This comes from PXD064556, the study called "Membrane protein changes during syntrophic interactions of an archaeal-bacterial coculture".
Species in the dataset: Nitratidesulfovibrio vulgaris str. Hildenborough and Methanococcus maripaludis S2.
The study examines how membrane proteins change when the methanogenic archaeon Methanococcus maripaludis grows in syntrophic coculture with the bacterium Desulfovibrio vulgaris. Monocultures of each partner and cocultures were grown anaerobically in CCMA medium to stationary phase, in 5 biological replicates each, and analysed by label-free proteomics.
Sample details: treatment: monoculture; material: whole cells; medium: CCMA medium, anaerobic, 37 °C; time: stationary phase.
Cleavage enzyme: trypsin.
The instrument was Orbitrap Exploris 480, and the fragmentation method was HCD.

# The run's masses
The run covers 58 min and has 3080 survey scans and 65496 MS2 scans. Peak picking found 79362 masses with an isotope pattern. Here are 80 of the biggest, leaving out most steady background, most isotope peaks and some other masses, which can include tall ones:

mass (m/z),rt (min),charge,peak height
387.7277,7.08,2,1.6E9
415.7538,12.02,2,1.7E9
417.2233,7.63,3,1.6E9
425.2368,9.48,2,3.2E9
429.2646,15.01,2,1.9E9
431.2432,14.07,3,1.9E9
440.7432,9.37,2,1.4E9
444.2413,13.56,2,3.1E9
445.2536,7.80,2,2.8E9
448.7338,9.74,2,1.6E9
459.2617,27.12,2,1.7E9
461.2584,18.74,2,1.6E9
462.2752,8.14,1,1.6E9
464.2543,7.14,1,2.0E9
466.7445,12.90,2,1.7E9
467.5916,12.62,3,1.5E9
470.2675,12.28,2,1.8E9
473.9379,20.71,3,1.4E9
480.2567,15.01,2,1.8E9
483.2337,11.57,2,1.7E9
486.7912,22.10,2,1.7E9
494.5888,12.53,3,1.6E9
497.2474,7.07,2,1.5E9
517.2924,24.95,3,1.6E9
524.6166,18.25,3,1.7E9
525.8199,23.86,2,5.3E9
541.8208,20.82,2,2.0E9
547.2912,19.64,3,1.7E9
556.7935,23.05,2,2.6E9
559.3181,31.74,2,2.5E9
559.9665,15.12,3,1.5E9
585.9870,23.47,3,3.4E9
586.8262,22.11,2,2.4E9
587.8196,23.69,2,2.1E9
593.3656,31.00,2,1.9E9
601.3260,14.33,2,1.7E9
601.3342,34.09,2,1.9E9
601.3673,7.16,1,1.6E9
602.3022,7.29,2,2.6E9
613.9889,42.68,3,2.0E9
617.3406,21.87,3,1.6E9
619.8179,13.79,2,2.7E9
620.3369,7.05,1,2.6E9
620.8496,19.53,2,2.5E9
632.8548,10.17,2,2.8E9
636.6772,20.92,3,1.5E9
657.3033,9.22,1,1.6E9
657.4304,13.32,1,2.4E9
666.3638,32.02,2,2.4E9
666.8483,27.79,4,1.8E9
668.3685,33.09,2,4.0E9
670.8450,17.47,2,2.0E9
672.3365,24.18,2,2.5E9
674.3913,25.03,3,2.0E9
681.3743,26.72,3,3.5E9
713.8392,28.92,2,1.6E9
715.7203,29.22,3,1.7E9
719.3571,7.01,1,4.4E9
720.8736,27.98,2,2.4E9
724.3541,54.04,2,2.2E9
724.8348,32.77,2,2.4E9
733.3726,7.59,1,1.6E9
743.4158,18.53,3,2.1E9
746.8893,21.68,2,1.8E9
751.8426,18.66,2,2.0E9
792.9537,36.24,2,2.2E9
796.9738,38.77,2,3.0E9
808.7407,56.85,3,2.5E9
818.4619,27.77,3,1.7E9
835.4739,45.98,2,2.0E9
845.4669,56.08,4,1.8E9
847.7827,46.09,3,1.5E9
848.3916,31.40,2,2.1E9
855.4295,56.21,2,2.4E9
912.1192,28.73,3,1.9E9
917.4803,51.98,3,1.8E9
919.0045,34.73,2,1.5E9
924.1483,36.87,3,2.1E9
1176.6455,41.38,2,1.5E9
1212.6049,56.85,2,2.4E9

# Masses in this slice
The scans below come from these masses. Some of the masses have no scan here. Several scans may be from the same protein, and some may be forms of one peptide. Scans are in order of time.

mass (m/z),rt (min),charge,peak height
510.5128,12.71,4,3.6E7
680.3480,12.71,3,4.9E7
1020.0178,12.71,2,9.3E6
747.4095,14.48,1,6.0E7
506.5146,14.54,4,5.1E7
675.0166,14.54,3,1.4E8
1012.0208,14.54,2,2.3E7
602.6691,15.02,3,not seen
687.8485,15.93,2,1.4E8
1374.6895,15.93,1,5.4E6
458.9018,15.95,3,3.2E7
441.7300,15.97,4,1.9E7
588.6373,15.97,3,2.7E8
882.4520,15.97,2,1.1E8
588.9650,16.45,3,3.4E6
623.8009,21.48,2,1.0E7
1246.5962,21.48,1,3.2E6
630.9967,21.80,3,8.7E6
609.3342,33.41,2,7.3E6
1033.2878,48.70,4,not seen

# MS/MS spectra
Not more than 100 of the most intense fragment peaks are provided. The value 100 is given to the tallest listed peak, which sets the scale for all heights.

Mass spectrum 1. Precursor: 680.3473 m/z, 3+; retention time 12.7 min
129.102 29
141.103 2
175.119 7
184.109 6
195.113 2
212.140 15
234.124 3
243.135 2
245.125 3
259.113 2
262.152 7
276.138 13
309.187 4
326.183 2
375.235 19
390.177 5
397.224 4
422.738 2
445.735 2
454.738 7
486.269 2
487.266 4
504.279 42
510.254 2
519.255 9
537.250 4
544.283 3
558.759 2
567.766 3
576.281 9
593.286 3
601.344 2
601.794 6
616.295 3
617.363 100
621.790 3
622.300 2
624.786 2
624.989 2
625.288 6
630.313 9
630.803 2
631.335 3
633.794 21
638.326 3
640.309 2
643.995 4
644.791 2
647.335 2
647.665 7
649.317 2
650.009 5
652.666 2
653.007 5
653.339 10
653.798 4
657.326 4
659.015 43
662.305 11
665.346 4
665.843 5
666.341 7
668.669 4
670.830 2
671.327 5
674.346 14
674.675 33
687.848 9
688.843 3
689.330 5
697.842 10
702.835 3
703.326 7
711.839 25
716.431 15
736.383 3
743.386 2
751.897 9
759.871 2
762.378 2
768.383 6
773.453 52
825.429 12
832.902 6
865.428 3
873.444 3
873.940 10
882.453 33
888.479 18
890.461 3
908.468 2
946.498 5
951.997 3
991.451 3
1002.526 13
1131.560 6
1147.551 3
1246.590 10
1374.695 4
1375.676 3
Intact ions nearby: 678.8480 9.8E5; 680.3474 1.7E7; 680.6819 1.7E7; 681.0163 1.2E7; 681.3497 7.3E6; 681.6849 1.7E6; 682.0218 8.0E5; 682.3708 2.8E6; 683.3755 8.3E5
Candidate sequences:
- M[+15.9949]KNFKKDENDGVIEISR	very strong, 99%
Interpreted peaks: y1 (175.119) | y2 (262.152) | y3 (375.235) | y4 (504.279) | y5 (617.363) | y5++ (309.187) | y6 (716.431) | y7 (773.453) | y8 (888.479) | y9 (1002.526) | y10 (1131.560) | y11 (1246.590) | y12 (1374.695) | y12++ (687.848) | y13++ (751.897) | y14++ (825.429) | y15++ (882.453) | y16++ (946.498) | y16+++ (631.335) | b2 (276.138) | b3 (390.177) | b4 (537.250) | b5 (665.346) | b6++ (397.224) | b7 (908.468) | b7++ (454.738) | b8++ (519.255) | b9++ (576.281) | b10++ (633.794) | b11++ (662.305) | b12++ (711.839) | b13++ (768.383) | b14++ (832.902) | y2-NH3 (245.125) | y4-H2O (486.269) | y13-NH3++ (743.386) | y15-H2O++ (873.444) | y15-NH3++ (873.940) | b2-CH4SO (212.140) | b2-NH3 (259.113) | b3-CH4SO (326.183) | b5-CH4SO (601.344) | b5-H2O (647.335) | b7-H2O (890.461) | b7-H2O++ (445.735) | b8-H2O++ (510.254) | b9-NH3++ (567.766) | b10-H2O++ (624.786) | b11-NH3++ (653.798) | b12-H2O++ (702.835) | b12-NH3++ (703.326) | b13-NH3++ (759.871) | precursor-CH4SO+++ (659.015) | precursor-H2O+++ (674.346) | precursor-NH3+++ (674.675) | int. IE (243.135)

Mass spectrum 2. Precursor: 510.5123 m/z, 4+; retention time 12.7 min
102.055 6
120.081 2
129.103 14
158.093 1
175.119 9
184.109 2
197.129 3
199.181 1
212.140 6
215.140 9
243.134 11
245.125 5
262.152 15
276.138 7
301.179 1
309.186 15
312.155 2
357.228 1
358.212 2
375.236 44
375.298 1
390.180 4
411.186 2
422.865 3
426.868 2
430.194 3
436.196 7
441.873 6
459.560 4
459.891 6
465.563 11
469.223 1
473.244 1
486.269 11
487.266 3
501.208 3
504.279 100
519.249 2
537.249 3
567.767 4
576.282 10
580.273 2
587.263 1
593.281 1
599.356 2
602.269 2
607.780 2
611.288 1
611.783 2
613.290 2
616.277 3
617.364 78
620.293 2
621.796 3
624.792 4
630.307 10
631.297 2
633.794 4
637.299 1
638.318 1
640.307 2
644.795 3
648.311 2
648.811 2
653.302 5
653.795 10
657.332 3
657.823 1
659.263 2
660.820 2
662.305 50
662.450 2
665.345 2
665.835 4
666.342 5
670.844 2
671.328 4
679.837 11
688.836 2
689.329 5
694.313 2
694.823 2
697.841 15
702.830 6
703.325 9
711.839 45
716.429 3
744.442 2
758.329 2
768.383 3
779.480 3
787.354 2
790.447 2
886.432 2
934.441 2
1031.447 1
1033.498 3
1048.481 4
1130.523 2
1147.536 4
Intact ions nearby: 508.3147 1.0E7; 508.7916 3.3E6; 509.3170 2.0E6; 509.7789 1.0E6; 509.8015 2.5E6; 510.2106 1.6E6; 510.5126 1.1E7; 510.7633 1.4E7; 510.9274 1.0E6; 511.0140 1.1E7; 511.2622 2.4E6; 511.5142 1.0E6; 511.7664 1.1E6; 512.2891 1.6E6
Same neutral mass as scan 1, in a different charge state and at about the same time. The peaks in common include scan 1's b13++, y1, y2, y3, y4, y5, y5++ and y6.
Candidate sequences:
- M[+15.9949]KNFKKDENDGVIEISR	strong, 95%
Interpreted peaks: y1 (175.119) | y2 (262.152) | y3 (375.236) | y4 (504.279) | y5 (617.364) | y5++ (309.186) | y6 (716.429) | b2 (276.138) | b3 (390.180) | b4 (537.249) | b5 (665.345) | b9++ (576.282) | b10++ (633.794) | b10+++ (422.865) | b11++ (662.305) | b11+++ (441.873) | b12++ (711.839) | b13++ (768.383) | y1-NH3 (158.093) | y2-NH3 (245.125) | y3-H2O (357.228) | y3-NH3 (358.212) | y4-H2O (486.269) | y5-H2O (599.356) | b2-CH4SO (212.140) | b9-NH3++ (567.767) | b10-H2O++ (624.792) | b11-H2O++ (653.302) | b11-NH3++ (653.795) | b12-H2O++ (702.830) | b12-NH3++ (703.325) | int. IE-CO (215.140) | int. IE (243.134) | immonium E (102.055) | immonium F (120.081)

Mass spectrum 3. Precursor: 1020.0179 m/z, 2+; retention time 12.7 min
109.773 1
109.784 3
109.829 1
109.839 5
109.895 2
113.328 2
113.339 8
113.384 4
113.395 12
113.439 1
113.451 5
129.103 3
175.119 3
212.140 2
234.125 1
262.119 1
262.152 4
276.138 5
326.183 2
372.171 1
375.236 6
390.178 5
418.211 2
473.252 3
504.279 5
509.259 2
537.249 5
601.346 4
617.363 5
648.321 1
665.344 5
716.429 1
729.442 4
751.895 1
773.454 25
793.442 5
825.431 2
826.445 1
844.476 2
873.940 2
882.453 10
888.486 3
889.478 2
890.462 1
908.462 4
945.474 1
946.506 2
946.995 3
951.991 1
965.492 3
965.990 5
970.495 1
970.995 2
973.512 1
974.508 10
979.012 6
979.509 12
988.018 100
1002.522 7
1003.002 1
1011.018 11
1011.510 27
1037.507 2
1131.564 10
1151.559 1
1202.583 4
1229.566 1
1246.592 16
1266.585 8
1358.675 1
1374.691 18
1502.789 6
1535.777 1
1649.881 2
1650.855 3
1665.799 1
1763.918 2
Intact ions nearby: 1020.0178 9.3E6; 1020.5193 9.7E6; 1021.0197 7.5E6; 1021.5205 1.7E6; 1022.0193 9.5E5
The same neutral mass as scan 2, in a different charge state and at about the same time. The peaks in common include that scan's b4, b5, y1, y2, y3, y4, y5 and y6.
Candidate sequences:
- M[+15.9949]KNFKKDENDGVIEISR	very strong, 99%
Interpreted peaks: y1 (175.119) | y2 (262.152) | y3 (375.236) | y4 (504.279) | y5 (617.363) | y6 (716.429) | y7 (773.454) | y8 (888.486) | y9 (1002.522) | y10 (1131.564) | y11 (1246.592) | y12 (1374.691) | y13 (1502.789) | y13++ (751.895) | y14++ (825.431) | y15 (1763.918) | y15++ (882.453) | y16++ (946.506) | b2 (276.138) | b3 (390.178) | b4 (537.249) | b5 (665.344) | b6 (793.442) | b7 (908.462) | b8 (1037.507) | b9 (1151.559) | b10 (1266.585) | b13 (1535.777) | y11-NH3 (1229.566) | y15-NH3++ (873.940) | b2-CH4SO (212.140) | b3-CH4SO (326.183) | b3-H2O (372.171) | b4-CH4SO (473.252) | b5-CH4SO (601.346) | b5-NH3 (648.321) | b6-CH4SO (729.442) | b7-CH4SO (844.476) | b7-H2O (890.462) | b8-CH4SO (973.512) | b10-CH4SO (1202.583) | b12-CH4SO (1358.675) | a4 (509.259) | precursor-CH4SO++ (988.018) | precursor-H2O++ (1011.018) | precursor-NH3++ (1011.510) | int. NF-CO (234.125) | int. NF (262.119)

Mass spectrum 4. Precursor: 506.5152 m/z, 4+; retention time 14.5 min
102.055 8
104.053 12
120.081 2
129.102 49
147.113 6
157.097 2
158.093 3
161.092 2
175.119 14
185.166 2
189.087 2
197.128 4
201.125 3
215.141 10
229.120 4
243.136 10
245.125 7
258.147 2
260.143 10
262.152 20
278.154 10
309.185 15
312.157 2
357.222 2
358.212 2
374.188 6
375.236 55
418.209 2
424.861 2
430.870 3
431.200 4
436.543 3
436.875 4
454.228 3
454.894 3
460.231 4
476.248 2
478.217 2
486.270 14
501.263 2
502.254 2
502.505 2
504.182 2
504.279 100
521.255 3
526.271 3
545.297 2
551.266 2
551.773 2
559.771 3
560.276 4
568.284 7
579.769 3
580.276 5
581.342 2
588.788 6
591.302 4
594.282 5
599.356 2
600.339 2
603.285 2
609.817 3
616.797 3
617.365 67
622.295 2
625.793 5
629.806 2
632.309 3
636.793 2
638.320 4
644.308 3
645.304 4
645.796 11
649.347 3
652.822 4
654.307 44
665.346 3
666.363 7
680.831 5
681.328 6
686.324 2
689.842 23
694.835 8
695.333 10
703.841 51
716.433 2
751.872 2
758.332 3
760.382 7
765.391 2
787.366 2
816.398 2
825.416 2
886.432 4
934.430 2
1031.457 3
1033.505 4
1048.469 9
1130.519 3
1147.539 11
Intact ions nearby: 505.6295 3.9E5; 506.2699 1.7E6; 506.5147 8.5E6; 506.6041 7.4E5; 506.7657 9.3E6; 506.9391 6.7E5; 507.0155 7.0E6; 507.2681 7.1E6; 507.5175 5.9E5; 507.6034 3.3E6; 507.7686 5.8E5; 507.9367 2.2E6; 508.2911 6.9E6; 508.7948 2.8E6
Against scan 1, this peptide measures about 15.99 Da lighter. Shared peaks include scan 1's y1, y2, y3, y4, y5, y5++ and y6. Moved by the same mass, divided by the ion's charge: scan 1's b2 to 260.143, b3 to 374.188, b4 to 521.255, b5 to 649.347, b9++ to 568.284.
Candidate sequences:
- MKNFKKDENDGVIEISR	very strong, 98%
Interpreted peaks: y1 (175.119) | y2 (262.152) | y3 (375.236) | y4 (504.279) | y5 (617.365) | y5++ (309.185) | y6 (716.433) | b2 (260.143) | b3 (374.188) | b4 (521.255) | b5 (649.347) | b9++ (568.284) | b10++ (625.793) | b11++ (654.307) | b11+++ (436.543) | b12++ (703.841) | b13++ (760.382) | y1-NH3 (158.093) | y2-NH3 (245.125) | y3-H2O (357.222) | y3-NH3 (358.212) | y4-H2O (486.270) | y5-H2O (599.356) | y5-NH3 (600.339) | b9-NH3++ (559.771) | b10-H2O++ (616.797) | b11-H2O++ (645.304) | b11-NH3++ (645.796) | b12-H2O++ (694.835) | b12-NH3++ (695.333) | b13-NH3++ (751.872) | b14-NH3++ (816.398) | precursor-NH3++++ (502.254) | int. GV-CO (129.102) | int. GV (157.097) | int. IS (201.125) | int. IE-CO (215.141) | int. IE (243.136) | immonium E (102.055) | immonium M (104.053) | immonium F (120.081) | b11+++ M+1 (436.875) | precursor-NH3++++ M+1 (502.505) | b9-NH3++ M+1 (560.276)

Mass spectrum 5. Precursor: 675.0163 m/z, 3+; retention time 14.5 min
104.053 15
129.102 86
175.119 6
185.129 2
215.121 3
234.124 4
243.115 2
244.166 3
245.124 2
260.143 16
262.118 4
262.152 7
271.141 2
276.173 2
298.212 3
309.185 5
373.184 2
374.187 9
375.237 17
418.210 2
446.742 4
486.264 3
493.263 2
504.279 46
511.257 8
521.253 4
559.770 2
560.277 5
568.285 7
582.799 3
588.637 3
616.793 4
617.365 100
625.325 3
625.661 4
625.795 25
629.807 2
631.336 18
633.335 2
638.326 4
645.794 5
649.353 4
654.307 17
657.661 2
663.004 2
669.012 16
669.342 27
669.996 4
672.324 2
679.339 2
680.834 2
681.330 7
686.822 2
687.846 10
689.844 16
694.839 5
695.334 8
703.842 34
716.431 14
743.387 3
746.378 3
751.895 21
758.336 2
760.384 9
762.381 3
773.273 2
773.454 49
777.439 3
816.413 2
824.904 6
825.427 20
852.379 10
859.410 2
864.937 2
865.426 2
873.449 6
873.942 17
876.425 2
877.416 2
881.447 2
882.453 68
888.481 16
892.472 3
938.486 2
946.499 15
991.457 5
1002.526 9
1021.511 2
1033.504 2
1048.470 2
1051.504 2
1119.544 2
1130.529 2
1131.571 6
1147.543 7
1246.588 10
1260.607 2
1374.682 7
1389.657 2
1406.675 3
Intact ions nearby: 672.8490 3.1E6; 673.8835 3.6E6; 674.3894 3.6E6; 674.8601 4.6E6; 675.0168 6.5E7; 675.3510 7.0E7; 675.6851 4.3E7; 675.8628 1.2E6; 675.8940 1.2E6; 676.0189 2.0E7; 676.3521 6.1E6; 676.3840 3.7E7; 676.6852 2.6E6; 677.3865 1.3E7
Same neutral mass as scan 4, at another charge and at about the same time. Recurring here: scan 4's b13++, y1, y2, y3, y4, y5, y5++ and y6.
Candidate sequences:
- MKNFKKDENDGVIEISR	very strong, 99%
Interpreted peaks: y1 (175.119) | y2 (262.152) | y3 (375.237) | y4 (504.279) | y5 (617.365) | y5++ (309.185) | y6 (716.431) | y7 (773.454) | y8 (888.481) | y9 (1002.526) | y10 (1131.571) | y11 (1246.588) | y12 (1374.682) | y12++ (687.846) | y13++ (751.895) | y14++ (825.427) | y15++ (882.453) | y15+++ (588.637) | y16++ (946.499) | b2 (260.143) | b3 (374.187) | b4 (521.253) | b5 (649.353) | b6 (777.439) | b7 (892.472) | b7++ (446.742) | b8 (1021.511) | b8++ (511.257) | b9++ (568.285) | b10++ (625.795) | b11++ (654.307) | b12 (1406.675) | b12++ (703.842) | b13++ (760.384) | b14++ (824.904) | b15++ (881.447) | y2-NH3 (245.124) | y4-H2O (486.264) | y12-NH3++ (679.339) | y13-NH3++ (743.387) | y15-H2O++ (873.449) | y15-NH3++ (873.942) | b2-NH3 (243.115) | b5-H2O (631.336) | b9-NH3++ (559.770) | b10-H2O++ (616.793) | b11-NH3++ (645.794) | b12-NH3 (1389.657) | b12-H2O++ (694.839) | b12-NH3++ (695.334) | a4 (493.263) | precursor-H2O+++ (669.012) | precursor-NH3+++ (669.342) | int. NF-CO (234.124) | int. NF (262.118) | int. FK (276.173) | immonium M (104.053)

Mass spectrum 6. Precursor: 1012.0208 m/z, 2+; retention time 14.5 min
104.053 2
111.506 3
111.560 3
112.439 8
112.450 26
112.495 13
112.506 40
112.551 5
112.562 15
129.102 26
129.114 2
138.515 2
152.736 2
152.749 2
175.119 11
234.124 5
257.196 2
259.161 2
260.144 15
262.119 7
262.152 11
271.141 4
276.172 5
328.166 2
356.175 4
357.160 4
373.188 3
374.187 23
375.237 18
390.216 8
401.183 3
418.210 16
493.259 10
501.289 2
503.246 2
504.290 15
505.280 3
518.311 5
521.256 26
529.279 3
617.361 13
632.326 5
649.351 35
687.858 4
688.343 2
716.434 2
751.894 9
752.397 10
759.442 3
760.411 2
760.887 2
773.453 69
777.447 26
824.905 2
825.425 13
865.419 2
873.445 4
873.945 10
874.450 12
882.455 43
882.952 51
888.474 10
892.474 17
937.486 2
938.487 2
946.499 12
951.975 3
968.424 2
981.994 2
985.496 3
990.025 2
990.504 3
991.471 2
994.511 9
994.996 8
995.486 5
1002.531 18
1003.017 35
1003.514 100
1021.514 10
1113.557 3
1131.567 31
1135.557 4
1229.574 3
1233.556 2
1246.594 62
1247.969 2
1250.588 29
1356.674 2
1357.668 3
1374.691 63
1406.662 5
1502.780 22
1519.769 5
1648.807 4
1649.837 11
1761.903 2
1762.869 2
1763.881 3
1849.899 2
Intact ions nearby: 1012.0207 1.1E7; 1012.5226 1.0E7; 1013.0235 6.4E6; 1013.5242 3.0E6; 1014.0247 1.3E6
The same neutral mass as scan 5, in a different charge state and at about the same time. The peaks in common include that scan's y9, y10, y11, y12, y13++, y14++, y15++ and y16++.
Candidate sequences:
- MKNFKKDENDGVIEISR	very strong, 99%
Interpreted peaks: y1 (175.119) | y2 (262.152) | y3 (375.237) | y5 (617.361) | y6 (716.434) | y7 (773.453) | y8 (888.474) | y9 (1002.531) | y10 (1131.567) | y11 (1246.594) | y12 (1374.691) | y13 (1502.780) | y13++ (751.894) | y14 (1649.837) | y14++ (825.425) | y15 (1763.881) | y15++ (882.455) | y16++ (946.499) | b2 (260.144) | b3 (374.187) | b4 (521.256) | b5 (649.351) | b6 (777.447) | b7 (892.474) | b8 (1021.514) | b9 (1135.557) | b10 (1250.588) | b12 (1406.662) | b13 (1519.769) | b14 (1648.807) | b14++ (824.905) | b15 (1761.903) | y9-NH3 (985.496) | y9-NH3++ (493.259) | y10-H2O (1113.557) | y11-NH3 (1229.574) | y12-H2O (1356.674) | y12-NH3 (1357.668) | y15-H2O++ (873.445) | y15-NH3++ (873.945) | y16-H2O++ (937.486) | b3-H2O (356.175) | b3-NH3 (357.160) | b4-H2O (503.246) | b5-NH3 (632.326) | b6-H2O (759.442) | b6-NH3 (760.411) | b10-NH3 (1233.556) | precursor-H2O++ (1003.017) | precursor-NH3++ (1003.514) | int. NF-CO (234.124) | int. KK (257.196) | int. NF (262.119) | int. FK (276.172) | int. KNF (390.216) | int. KNFK (518.311) | immonium M (104.053) | immonium R (129.114) | y13++ M+1 (752.397) | y15-NH3++ M+1 (874.450) | y15++ M+1 (882.952)

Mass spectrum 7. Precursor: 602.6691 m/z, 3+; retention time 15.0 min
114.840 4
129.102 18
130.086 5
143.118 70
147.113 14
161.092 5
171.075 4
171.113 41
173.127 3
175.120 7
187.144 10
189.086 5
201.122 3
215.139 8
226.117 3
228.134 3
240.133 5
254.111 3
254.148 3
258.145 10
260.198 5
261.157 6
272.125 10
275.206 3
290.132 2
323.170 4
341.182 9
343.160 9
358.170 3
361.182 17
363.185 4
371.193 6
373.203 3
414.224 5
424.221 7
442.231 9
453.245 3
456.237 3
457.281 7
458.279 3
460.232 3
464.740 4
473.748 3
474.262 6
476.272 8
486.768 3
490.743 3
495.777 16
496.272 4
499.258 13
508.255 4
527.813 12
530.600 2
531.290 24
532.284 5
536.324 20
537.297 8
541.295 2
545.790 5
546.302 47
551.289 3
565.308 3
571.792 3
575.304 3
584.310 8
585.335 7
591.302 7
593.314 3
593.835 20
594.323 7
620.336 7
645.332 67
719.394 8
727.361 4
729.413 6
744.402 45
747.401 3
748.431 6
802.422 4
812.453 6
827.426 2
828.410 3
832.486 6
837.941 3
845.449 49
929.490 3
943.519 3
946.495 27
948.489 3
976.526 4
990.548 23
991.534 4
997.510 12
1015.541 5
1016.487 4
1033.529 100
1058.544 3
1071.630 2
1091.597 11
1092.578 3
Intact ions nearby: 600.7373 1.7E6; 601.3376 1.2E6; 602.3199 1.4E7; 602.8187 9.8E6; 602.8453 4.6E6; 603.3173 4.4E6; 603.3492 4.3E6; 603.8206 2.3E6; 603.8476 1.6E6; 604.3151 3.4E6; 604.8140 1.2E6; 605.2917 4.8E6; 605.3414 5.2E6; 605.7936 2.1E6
Candidate sequences: unassigned
Seems to contain ions of: AVSTTVNGIGER [z=2] - b2 (171.113) | y1 (175.120) | b3 (258.145) | y3 (361.182) | y5 (531.290) | y6 (645.332) | y7 (744.402) | y8 (845.449) | y9 (946.495) | y10 (1033.529)

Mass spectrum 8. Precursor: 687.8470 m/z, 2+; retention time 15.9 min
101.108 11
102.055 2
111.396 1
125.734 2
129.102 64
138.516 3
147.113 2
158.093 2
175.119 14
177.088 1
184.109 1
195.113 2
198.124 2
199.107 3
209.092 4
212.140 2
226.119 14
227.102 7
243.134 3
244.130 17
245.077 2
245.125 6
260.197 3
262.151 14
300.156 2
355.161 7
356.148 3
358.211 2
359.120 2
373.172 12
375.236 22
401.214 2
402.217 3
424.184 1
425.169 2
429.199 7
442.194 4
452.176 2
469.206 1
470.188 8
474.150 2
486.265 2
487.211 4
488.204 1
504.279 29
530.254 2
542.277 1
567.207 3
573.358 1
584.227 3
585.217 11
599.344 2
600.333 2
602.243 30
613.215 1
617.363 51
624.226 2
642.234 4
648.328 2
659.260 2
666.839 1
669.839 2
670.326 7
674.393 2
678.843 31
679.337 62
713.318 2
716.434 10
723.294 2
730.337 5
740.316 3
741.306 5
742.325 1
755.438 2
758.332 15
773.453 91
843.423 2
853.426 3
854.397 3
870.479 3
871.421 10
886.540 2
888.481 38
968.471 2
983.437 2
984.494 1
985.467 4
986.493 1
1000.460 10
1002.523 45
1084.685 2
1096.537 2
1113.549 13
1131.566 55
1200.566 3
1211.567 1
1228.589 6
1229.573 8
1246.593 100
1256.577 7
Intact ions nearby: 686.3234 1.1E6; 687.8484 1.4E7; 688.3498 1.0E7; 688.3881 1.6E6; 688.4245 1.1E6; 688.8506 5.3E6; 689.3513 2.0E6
Against scan 6, the neutral mass is about 648.35 Da lighter. Shared peaks include scan 6's y3, y5, y6, y7, y8, y9, y10 and y11. Moved by the same mass: scan 6's b7 to 244.130 (b2 here), b8 to 373.172 (b3 here), b9 to 487.211 (b4 here), b10 to 602.243 (b5 here), b12 to 758.332 (b7 here).
Candidate sequences:
- KDENDGVIEISR	very strong, 99%
Interpreted peaks: y1 (175.119) | y2 (262.151) | y3 (375.236) | y4 (504.279) | y5 (617.363) | y6 (716.434) | y7 (773.453) | y8 (888.481) | y9 (1002.523) | y10 (1131.566) | y11 (1246.593) | b2 (244.130) | b3 (373.172) | b4 (487.211) | b5 (602.243) | b6 (659.260) | b7 (758.332) | b8 (871.421) | b9 (1000.460) | b10 (1113.549) | b11 (1200.566) | y1-NH3 (158.093) | y2-NH3 (245.125) | y3-NH3 (358.211) | y4-H2O (486.265) | y5-NH3 (600.333) | y7-H2O (755.438) | y11-H2O (1228.589) | y11-NH3 (1229.573) | b2-H2O (226.119) | b2-NH3 (227.102) | b3-H2O (355.161) | b3-NH3 (356.148) | b4-H2O (469.206) | b4-NH3 (470.188) | b5-H2O (584.227) | b5-NH3 (585.217) | b6-NH3 (642.234) | b7-H2O (740.316) | b7-NH3 (741.306) | b8-NH3 (854.397) | b9-NH3 (983.437) | a1 (101.108) | a7 (730.337) | a8 (843.423) | precursor-H2O++ (678.843) | precursor-NH3++ (679.337) | int. IE (243.134) | int. DE (245.077) | int. DEN (359.120) | int. DEND (474.150) | immonium E (102.055)

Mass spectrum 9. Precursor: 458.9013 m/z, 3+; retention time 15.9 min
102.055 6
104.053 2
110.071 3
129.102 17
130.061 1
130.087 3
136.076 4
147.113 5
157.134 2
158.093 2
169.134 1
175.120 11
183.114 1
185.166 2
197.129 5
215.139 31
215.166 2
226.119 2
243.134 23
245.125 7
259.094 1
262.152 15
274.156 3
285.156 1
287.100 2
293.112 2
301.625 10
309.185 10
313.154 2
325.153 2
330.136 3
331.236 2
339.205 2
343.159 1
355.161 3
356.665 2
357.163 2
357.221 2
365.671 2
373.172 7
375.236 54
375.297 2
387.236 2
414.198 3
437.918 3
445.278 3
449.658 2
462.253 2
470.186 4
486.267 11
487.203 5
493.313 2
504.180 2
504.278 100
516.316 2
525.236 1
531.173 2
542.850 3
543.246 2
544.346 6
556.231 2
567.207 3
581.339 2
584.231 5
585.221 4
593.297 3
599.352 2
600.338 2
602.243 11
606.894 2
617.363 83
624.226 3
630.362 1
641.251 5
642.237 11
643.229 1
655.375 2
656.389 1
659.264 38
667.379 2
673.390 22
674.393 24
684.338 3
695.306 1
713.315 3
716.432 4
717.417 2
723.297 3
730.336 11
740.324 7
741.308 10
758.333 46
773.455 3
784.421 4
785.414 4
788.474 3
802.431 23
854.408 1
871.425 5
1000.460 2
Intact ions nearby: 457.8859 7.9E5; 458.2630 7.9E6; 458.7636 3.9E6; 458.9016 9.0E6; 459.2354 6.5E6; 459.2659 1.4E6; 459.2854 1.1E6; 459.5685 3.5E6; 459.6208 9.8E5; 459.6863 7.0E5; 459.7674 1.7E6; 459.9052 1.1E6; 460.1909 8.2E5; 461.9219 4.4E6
The same neutral mass as scan 8, in a different charge state and at about the same time. The peaks in common include that scan's b9, y1, y2, y3, y4, y5, y6 and y7.
Candidate sequences:
- KDENDGVIEISR	very strong, 99%
Interpreted peaks: y1 (175.120) | y2 (262.152) | y3 (375.236) | y4 (504.278) | y5 (617.363) | y5++ (309.185) | y6 (716.432) | y7 (773.455) | b3 (373.172) | b5 (602.243) | b5++ (301.625) | b6 (659.264) | b6++ (330.136) | b7 (758.333) | b8 (871.425) | b9 (1000.460) | y1-NH3 (158.093) | y2-NH3 (245.125) | y3-H2O (357.221) | y4-H2O (486.267) | y5-H2O (599.352) | y5-NH3 (600.338) | b2-H2O (226.119) | b3-H2O (355.161) | b4-NH3 (470.186) | b5-H2O (584.231) | b5-NH3 (585.221) | b5-NH3++ (293.112) | b6-H2O (641.251) | b6-NH3 (642.237) | b7-H2O (740.324) | b7-NH3 (741.308) | a7 (730.336) | int. NDG (287.100) | immonium E (102.055)
Probable co-eluting peptide: IEEVNALK [z=2] - y1 (147.113) | b2 (243.134) | y3 (331.236) | y4 (445.278) | y5 (544.346) | y6 (673.390) | y7 (802.431)

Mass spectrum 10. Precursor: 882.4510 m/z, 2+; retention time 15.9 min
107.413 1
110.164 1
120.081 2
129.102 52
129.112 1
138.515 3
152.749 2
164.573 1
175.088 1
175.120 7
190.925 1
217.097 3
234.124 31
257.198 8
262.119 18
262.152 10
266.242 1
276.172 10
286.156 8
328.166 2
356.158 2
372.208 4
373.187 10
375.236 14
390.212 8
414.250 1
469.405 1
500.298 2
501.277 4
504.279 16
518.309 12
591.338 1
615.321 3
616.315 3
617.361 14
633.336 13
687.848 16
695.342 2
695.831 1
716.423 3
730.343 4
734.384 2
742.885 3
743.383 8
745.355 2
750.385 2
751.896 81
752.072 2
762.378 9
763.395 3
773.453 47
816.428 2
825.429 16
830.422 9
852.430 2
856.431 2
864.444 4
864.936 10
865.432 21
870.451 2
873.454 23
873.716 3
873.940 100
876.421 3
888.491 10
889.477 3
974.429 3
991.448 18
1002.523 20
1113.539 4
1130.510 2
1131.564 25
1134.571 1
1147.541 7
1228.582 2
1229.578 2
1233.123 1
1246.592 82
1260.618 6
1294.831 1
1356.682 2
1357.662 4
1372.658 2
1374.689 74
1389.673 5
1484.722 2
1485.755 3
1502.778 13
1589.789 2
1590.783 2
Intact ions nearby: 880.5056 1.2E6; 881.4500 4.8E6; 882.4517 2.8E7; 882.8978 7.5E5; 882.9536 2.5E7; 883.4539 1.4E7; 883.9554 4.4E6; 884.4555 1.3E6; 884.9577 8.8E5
Compared with scan 6, this peptide measures about 259.14 Da lighter. Recurring here: that scan's y5, y7, y9, y10, y11, y12, y13++ and y14++. Shifted by that mass: scan 6's b4 to 262.119 (b2 here), b5 to 390.212 (b3 here), b6 to 518.309 (b4 here), b7 to 633.336 (b5 here), b8 to 762.378 (b6 here).
Candidate sequences:
- NFKKDENDGVIEISR	very strong, 99%
Interpreted peaks: y1 (175.120) | y2 (262.152) | y3 (375.236) | y4 (504.279) | y5 (617.361) | y7 (773.453) | y9 (1002.523) | y10 (1131.564) | y11 (1246.592) | y12 (1374.689) | y12++ (687.848) | y13++ (751.896) | y14++ (825.429) | b2 (262.119) | b3 (390.212) | b4 (518.309) | b5 (633.336) | b6 (762.378) | b7 (876.421) | b8 (991.448) | b10 (1147.541) | b11 (1260.618) | b12 (1389.673) | b12++ (695.342) | b14 (1589.789) | y11-H2O (1228.582) | y11-NH3 (1229.578) | y12-H2O (1356.682) | y12-NH3 (1357.662) | y13-NH3 (1485.755) | y13-NH3++ (743.383) | y14-H2O++ (816.428) | b3-NH3 (373.187) | b4-H2O (500.298) | b5-H2O (615.321) | b5-NH3 (616.315) | b6-NH3 (745.355) | b8-NH3 (974.429) | b10-NH3 (1130.510) | a2 (234.124) | a6 (734.384) | precursor-H2O++ (873.454) | precursor-NH3++ (873.940) | int. KK (257.198) | int. FK (276.172) | immonium F (120.081) | b14 M+1 (1590.783)

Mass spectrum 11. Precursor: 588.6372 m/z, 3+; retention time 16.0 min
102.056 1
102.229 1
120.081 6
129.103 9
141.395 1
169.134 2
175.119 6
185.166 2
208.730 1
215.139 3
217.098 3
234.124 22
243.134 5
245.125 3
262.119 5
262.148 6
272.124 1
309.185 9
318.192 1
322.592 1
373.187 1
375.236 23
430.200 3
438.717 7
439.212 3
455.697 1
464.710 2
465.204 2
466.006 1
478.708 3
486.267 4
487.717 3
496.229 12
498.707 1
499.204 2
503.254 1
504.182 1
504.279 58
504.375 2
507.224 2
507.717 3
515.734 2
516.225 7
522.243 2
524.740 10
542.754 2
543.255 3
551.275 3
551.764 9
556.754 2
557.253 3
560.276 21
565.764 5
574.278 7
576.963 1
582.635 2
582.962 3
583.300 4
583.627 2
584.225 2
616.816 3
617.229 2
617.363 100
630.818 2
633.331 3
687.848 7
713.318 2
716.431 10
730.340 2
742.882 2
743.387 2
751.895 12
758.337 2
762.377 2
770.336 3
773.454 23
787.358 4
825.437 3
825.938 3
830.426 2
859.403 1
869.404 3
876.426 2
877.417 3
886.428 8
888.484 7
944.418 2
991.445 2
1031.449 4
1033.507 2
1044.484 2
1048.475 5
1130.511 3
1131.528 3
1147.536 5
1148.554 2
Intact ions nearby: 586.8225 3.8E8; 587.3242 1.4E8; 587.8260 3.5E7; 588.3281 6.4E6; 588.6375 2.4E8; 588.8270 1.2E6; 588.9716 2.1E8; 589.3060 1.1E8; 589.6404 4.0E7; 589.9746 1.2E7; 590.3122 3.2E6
The same neutral mass as scan 10, in a different charge state and at about the same time. Recurring here: scan 10's y2, y3, y4, y5, y7, y12++, y13++ and y14++.
Candidate sequences:
- NFKKDENDGVIEISR	very strong, 99%
Interpreted peaks: y1 (175.119) | y2 (262.148) | y3 (375.236) | y4 (504.279) | y5 (617.363) | y5++ (309.185) | y6 (716.431) | y7 (773.454) | y8 (888.484) | y12++ (687.848) | y13++ (751.895) | y14++ (825.437) | b2 (262.119) | b5 (633.331) | b6 (762.377) | b7 (876.426) | b7++ (438.717) | b8 (991.445) | b8++ (496.229) | b9 (1048.475) | b9++ (524.740) | b10 (1147.536) | b10++ (574.278) | b11++ (630.818) | y2-NH3 (245.125) | y4-H2O (486.267) | y13-NH3++ (743.387) | b3-NH3 (373.187) | b7-NH3 (859.403) | b7-NH3++ (430.200) | b8-NH3++ (487.717) | b9-NH3 (1031.449) | b9-H2O++ (515.734) | b9-NH3++ (516.225) | b10-NH3 (1130.511) | b10-NH3++ (565.764) | b13-H2O++ (742.882) | a2 (234.124) | precursor-H2O+++ (582.635) | precursor-NH3+++ (582.962) | int. IE-CO (215.139) | int. IE (243.134) | int. DGV (272.124) | immonium E (102.056) | immonium F (120.081) | precursor-NH3+++ M+1 (583.300) | y14++ M+1 (825.938)

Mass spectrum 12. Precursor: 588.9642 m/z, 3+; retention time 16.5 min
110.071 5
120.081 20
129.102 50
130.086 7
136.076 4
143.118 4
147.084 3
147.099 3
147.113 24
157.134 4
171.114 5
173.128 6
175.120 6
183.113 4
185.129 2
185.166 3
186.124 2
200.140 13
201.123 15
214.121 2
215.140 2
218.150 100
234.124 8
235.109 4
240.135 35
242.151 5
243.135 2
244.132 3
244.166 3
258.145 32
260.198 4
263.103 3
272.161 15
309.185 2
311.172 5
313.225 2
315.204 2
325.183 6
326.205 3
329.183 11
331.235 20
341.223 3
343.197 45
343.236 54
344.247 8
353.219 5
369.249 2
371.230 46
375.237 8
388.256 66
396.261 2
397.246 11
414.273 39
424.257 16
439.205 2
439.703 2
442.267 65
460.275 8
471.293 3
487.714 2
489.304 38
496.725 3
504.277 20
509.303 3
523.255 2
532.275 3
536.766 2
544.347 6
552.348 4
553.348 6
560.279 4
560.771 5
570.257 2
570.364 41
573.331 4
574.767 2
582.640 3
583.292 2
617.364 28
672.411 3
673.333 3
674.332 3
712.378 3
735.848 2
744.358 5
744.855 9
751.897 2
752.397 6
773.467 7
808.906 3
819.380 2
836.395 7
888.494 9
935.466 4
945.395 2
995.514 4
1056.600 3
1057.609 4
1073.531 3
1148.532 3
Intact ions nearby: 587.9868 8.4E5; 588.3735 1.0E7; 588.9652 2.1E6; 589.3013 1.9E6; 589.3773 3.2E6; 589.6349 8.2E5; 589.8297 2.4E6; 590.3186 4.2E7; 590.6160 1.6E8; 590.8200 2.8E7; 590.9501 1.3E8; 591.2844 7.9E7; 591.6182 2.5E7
Candidate sequences:
- N[+0.9840]FKKDENDGVIEISR	weak, 50%
Interpreted peaks: y1 (175.120) | y3 (375.237) | y4 (504.277) | y5 (617.364) | y5++ (309.185) | y7 (773.467) | y8 (888.494) | y13++ (751.897) | b2 (263.103) | b7++ (439.205) | b8++ (496.725) | b10 (1148.532) | b10++ (574.767) | y4-NH3++ (244.132) | b8-H2O++ (487.714) | a2 (235.109) | precursor-NH3+++ (583.292) | immonium F (120.081)

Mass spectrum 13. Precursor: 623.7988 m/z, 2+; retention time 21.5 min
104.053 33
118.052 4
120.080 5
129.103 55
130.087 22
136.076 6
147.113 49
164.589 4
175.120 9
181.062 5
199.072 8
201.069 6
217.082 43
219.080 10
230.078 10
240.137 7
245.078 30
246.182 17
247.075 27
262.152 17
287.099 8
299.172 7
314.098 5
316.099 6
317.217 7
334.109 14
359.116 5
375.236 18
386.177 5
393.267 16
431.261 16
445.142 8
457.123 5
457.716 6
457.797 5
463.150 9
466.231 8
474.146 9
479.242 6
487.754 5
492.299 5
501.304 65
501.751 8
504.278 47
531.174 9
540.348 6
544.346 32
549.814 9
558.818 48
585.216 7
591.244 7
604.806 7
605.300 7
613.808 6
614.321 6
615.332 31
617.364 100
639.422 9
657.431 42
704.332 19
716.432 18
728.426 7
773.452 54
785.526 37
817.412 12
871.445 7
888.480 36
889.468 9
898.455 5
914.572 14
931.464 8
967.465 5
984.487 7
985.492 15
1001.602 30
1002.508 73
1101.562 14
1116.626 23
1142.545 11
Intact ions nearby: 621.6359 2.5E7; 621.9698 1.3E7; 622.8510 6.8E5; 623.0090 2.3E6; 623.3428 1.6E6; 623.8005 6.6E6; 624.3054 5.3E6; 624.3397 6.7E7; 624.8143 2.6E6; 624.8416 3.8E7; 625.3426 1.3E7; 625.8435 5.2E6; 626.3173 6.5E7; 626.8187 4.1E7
Compared with scan 8, this peptide measures about 128.10 Da lighter. The peaks in common include that scan's y1, y2, y3, y4, y5, y6, y7 and y8. Shifted by that mass: that scan's b3 to 245.078 (b2 here), b4 to 359.116 (b3 here), b5 to 474.146 (b4 here), b6 to 531.174 (b5 here).
Candidate sequences:
- DENDGVIEISR	very strong, 99%
Interpreted peaks: y1 (175.120) | y2 (262.152) | y3 (375.236) | y4 (504.278) | y5 (617.364) | y6 (716.432) | y7 (773.452) | y8 (888.480) | b2 (245.078) | b3 (359.116) | b4 (474.146) | b5 (531.174) | y8-NH3 (871.445) | y9-NH3 (985.492) | b4-NH3 (457.123) | a2 (217.082) | int. NDG (287.099)
Probable co-eluting peptide: MDSEKILNAVK [z=2] - y1 (147.113) | y2 (246.182) | b2 (247.075) | y3 (317.217) | b3 (334.109) | y4 (431.261) | b4 (463.150) | y5 (544.346) | b5 (591.244) | y6 (657.431) | b6 (704.332) | y7 (785.526) | b7 (817.412) | y8 (914.572) | b8 (931.464) | y9 (1001.602) | b10 (1101.562) | y10 (1116.626)

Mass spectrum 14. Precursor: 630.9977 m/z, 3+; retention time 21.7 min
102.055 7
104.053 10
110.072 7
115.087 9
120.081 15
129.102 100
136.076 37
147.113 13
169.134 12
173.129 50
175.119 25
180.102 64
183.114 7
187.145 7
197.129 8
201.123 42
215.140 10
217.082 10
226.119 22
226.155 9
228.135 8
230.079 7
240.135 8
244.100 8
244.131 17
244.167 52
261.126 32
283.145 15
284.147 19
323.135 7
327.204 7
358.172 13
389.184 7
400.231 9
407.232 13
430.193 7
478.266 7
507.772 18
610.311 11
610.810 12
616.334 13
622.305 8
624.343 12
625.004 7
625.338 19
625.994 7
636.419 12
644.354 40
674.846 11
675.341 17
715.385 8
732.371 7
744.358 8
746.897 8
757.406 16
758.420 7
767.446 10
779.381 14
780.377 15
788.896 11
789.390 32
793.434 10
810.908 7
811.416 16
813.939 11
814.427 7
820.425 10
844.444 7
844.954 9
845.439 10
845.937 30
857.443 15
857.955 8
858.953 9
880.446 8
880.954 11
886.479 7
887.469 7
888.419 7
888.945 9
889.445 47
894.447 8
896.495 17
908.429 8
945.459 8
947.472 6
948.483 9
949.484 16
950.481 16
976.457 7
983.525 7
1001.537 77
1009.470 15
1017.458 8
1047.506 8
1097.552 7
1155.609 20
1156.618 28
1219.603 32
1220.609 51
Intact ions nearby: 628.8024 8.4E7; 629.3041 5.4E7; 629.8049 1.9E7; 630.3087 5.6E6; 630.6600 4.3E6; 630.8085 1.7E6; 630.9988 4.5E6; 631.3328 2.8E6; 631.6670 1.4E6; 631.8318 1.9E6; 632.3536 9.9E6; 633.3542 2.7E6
Candidate sequences:
- LSINDKPITEM[+15.9949]PQYPK selected as M+1	strong, 85%
- LSINDKPITEMP[+15.9949]QYPK selected as M+1	very weak, 5%
- LSIN[+0.9840]DKPITEM[+15.9949]PQYPK	very weak, 5%
Interpreted peaks, taking the likeliest candidate: y1 (147.113) | y2 (244.167) | y3 (407.232) | y6 (779.381) | y7 (908.429) | y8 (1009.470) | y10 (1219.603) | y10++ (610.311) | y13++ (788.896) | y14++ (845.439) | y15++ (888.945) | b2 (201.123) | y1-H2O (129.102) | y2-H2O (226.155) | y6-CH4SO (715.385) | y10-CH4SO (1155.609) | y13-NH3++ (780.377) | y15-NH3++ (880.446) | b2-H2O (183.114) | a2 (173.129) | int. NDK (358.172) | int. PQY (389.184) | int. SIND (430.193) | immonium E (102.055) | immonium M (104.053) | immonium Y (136.076) | y10++ M+1 (610.810) | y14++ M+1 (845.937) | y15-NH3++ M+1 (880.954) | y15++ M+1 (889.445) | y10-CH4SO M+1 (1156.618) | y10 M+1 (1220.609)

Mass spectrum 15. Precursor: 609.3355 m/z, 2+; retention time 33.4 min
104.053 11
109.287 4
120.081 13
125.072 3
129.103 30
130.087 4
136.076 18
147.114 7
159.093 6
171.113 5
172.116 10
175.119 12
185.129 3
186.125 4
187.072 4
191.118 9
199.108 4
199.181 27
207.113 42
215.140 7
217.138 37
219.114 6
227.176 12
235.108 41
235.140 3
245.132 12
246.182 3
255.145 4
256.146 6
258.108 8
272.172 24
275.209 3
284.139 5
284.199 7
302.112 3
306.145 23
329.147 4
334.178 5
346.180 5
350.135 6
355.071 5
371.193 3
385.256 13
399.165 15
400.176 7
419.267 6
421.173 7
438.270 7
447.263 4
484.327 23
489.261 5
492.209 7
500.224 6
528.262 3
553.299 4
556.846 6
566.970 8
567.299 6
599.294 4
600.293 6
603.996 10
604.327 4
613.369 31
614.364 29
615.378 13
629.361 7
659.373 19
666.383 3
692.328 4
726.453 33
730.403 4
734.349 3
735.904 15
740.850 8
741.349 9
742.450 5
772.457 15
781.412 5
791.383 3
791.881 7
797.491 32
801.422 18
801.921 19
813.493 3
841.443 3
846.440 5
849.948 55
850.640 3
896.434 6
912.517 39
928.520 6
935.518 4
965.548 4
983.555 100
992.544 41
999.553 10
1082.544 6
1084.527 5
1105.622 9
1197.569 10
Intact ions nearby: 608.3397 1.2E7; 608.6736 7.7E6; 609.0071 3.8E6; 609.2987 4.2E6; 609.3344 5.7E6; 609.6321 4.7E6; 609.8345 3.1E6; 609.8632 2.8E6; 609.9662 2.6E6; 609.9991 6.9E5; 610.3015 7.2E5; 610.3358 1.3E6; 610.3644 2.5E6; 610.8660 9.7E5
Candidate sequences: no peptide assigned
Seems to contain ions of: MITPWDVSDDLDYKK [z=3] - y1 (147.114) | b2 (245.132) | y2 (275.209) | b3 (346.180) | y3 (438.270) | y4 (553.299) | y5 (666.383) | y6 (781.412) | y7 (896.434) | y10 (1197.569)

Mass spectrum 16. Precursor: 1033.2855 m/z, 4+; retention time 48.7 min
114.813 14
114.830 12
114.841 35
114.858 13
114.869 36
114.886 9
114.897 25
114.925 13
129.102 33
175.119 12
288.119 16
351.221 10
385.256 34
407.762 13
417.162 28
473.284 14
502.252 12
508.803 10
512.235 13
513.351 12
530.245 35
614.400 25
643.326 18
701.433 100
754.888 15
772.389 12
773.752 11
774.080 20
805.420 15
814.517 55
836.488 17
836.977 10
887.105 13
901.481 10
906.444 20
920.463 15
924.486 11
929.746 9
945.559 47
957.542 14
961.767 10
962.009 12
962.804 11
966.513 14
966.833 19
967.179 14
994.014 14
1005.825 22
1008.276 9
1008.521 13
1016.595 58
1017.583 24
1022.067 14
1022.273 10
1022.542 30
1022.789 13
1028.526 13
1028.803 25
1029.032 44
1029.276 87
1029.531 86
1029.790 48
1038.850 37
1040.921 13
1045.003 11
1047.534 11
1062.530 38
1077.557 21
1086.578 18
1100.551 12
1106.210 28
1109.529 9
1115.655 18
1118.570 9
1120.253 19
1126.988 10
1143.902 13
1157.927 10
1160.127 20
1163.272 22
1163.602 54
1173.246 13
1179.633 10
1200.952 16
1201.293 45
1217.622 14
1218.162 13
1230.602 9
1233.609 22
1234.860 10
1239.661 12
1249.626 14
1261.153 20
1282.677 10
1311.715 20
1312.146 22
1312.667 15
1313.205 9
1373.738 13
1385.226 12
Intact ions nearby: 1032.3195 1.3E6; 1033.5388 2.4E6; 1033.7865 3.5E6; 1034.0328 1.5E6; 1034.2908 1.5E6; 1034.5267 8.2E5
Candidate sequences: no confident match

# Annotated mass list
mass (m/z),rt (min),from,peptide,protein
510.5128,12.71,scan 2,M[+15.9949]KNFKKDENDGVIEISR,fwdF
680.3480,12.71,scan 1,M[+15.9949]KNFKKDENDGVIEISR,fwdF
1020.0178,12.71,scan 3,M[+15.9949]KNFKKDENDGVIEISR,fwdF
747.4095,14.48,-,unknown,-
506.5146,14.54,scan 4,MKNFKKDENDGVIEISR,fwdF
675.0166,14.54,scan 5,MKNFKKDENDGVIEISR,fwdF
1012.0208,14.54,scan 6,MKNFKKDENDGVIEISR,fwdF
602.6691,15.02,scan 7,unknown,-
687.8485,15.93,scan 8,KDENDGVIEISR,fwdF
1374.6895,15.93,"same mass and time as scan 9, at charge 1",KDENDGVIEISR,fwdF
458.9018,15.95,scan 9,KDENDGVIEISR,fwdF
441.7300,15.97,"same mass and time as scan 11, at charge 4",NFKKDENDGVIEISR,fwdF
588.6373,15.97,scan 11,NFKKDENDGVIEISR,fwdF
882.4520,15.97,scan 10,NFKKDENDGVIEISR,fwdF
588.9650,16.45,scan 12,N[+0.9840]FKKDENDGVIEISR (only a guess),"fwdF, if the peptide is right"
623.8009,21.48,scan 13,DENDGVIEISR,fwdF
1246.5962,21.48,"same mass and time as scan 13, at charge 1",DENDGVIEISR,fwdF
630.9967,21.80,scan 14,LSINDKPITEM[+15.9949]PQYPK selected as M+1 (modification uncertain),fwdF
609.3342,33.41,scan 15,unknown,-
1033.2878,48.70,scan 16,unknown,-

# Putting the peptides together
- Scans 1, 2, 3, 4, 5, 6, 8, 9, 10, 11, 13 and 14: 5 peptides of Tungsten containing formylmethanofuran dehydrogenase, subunit F (fwdF, Q6LXV1). These scans cover residues 1-17 and 88-103 of its 352 residues. Scan 12 may belong here too.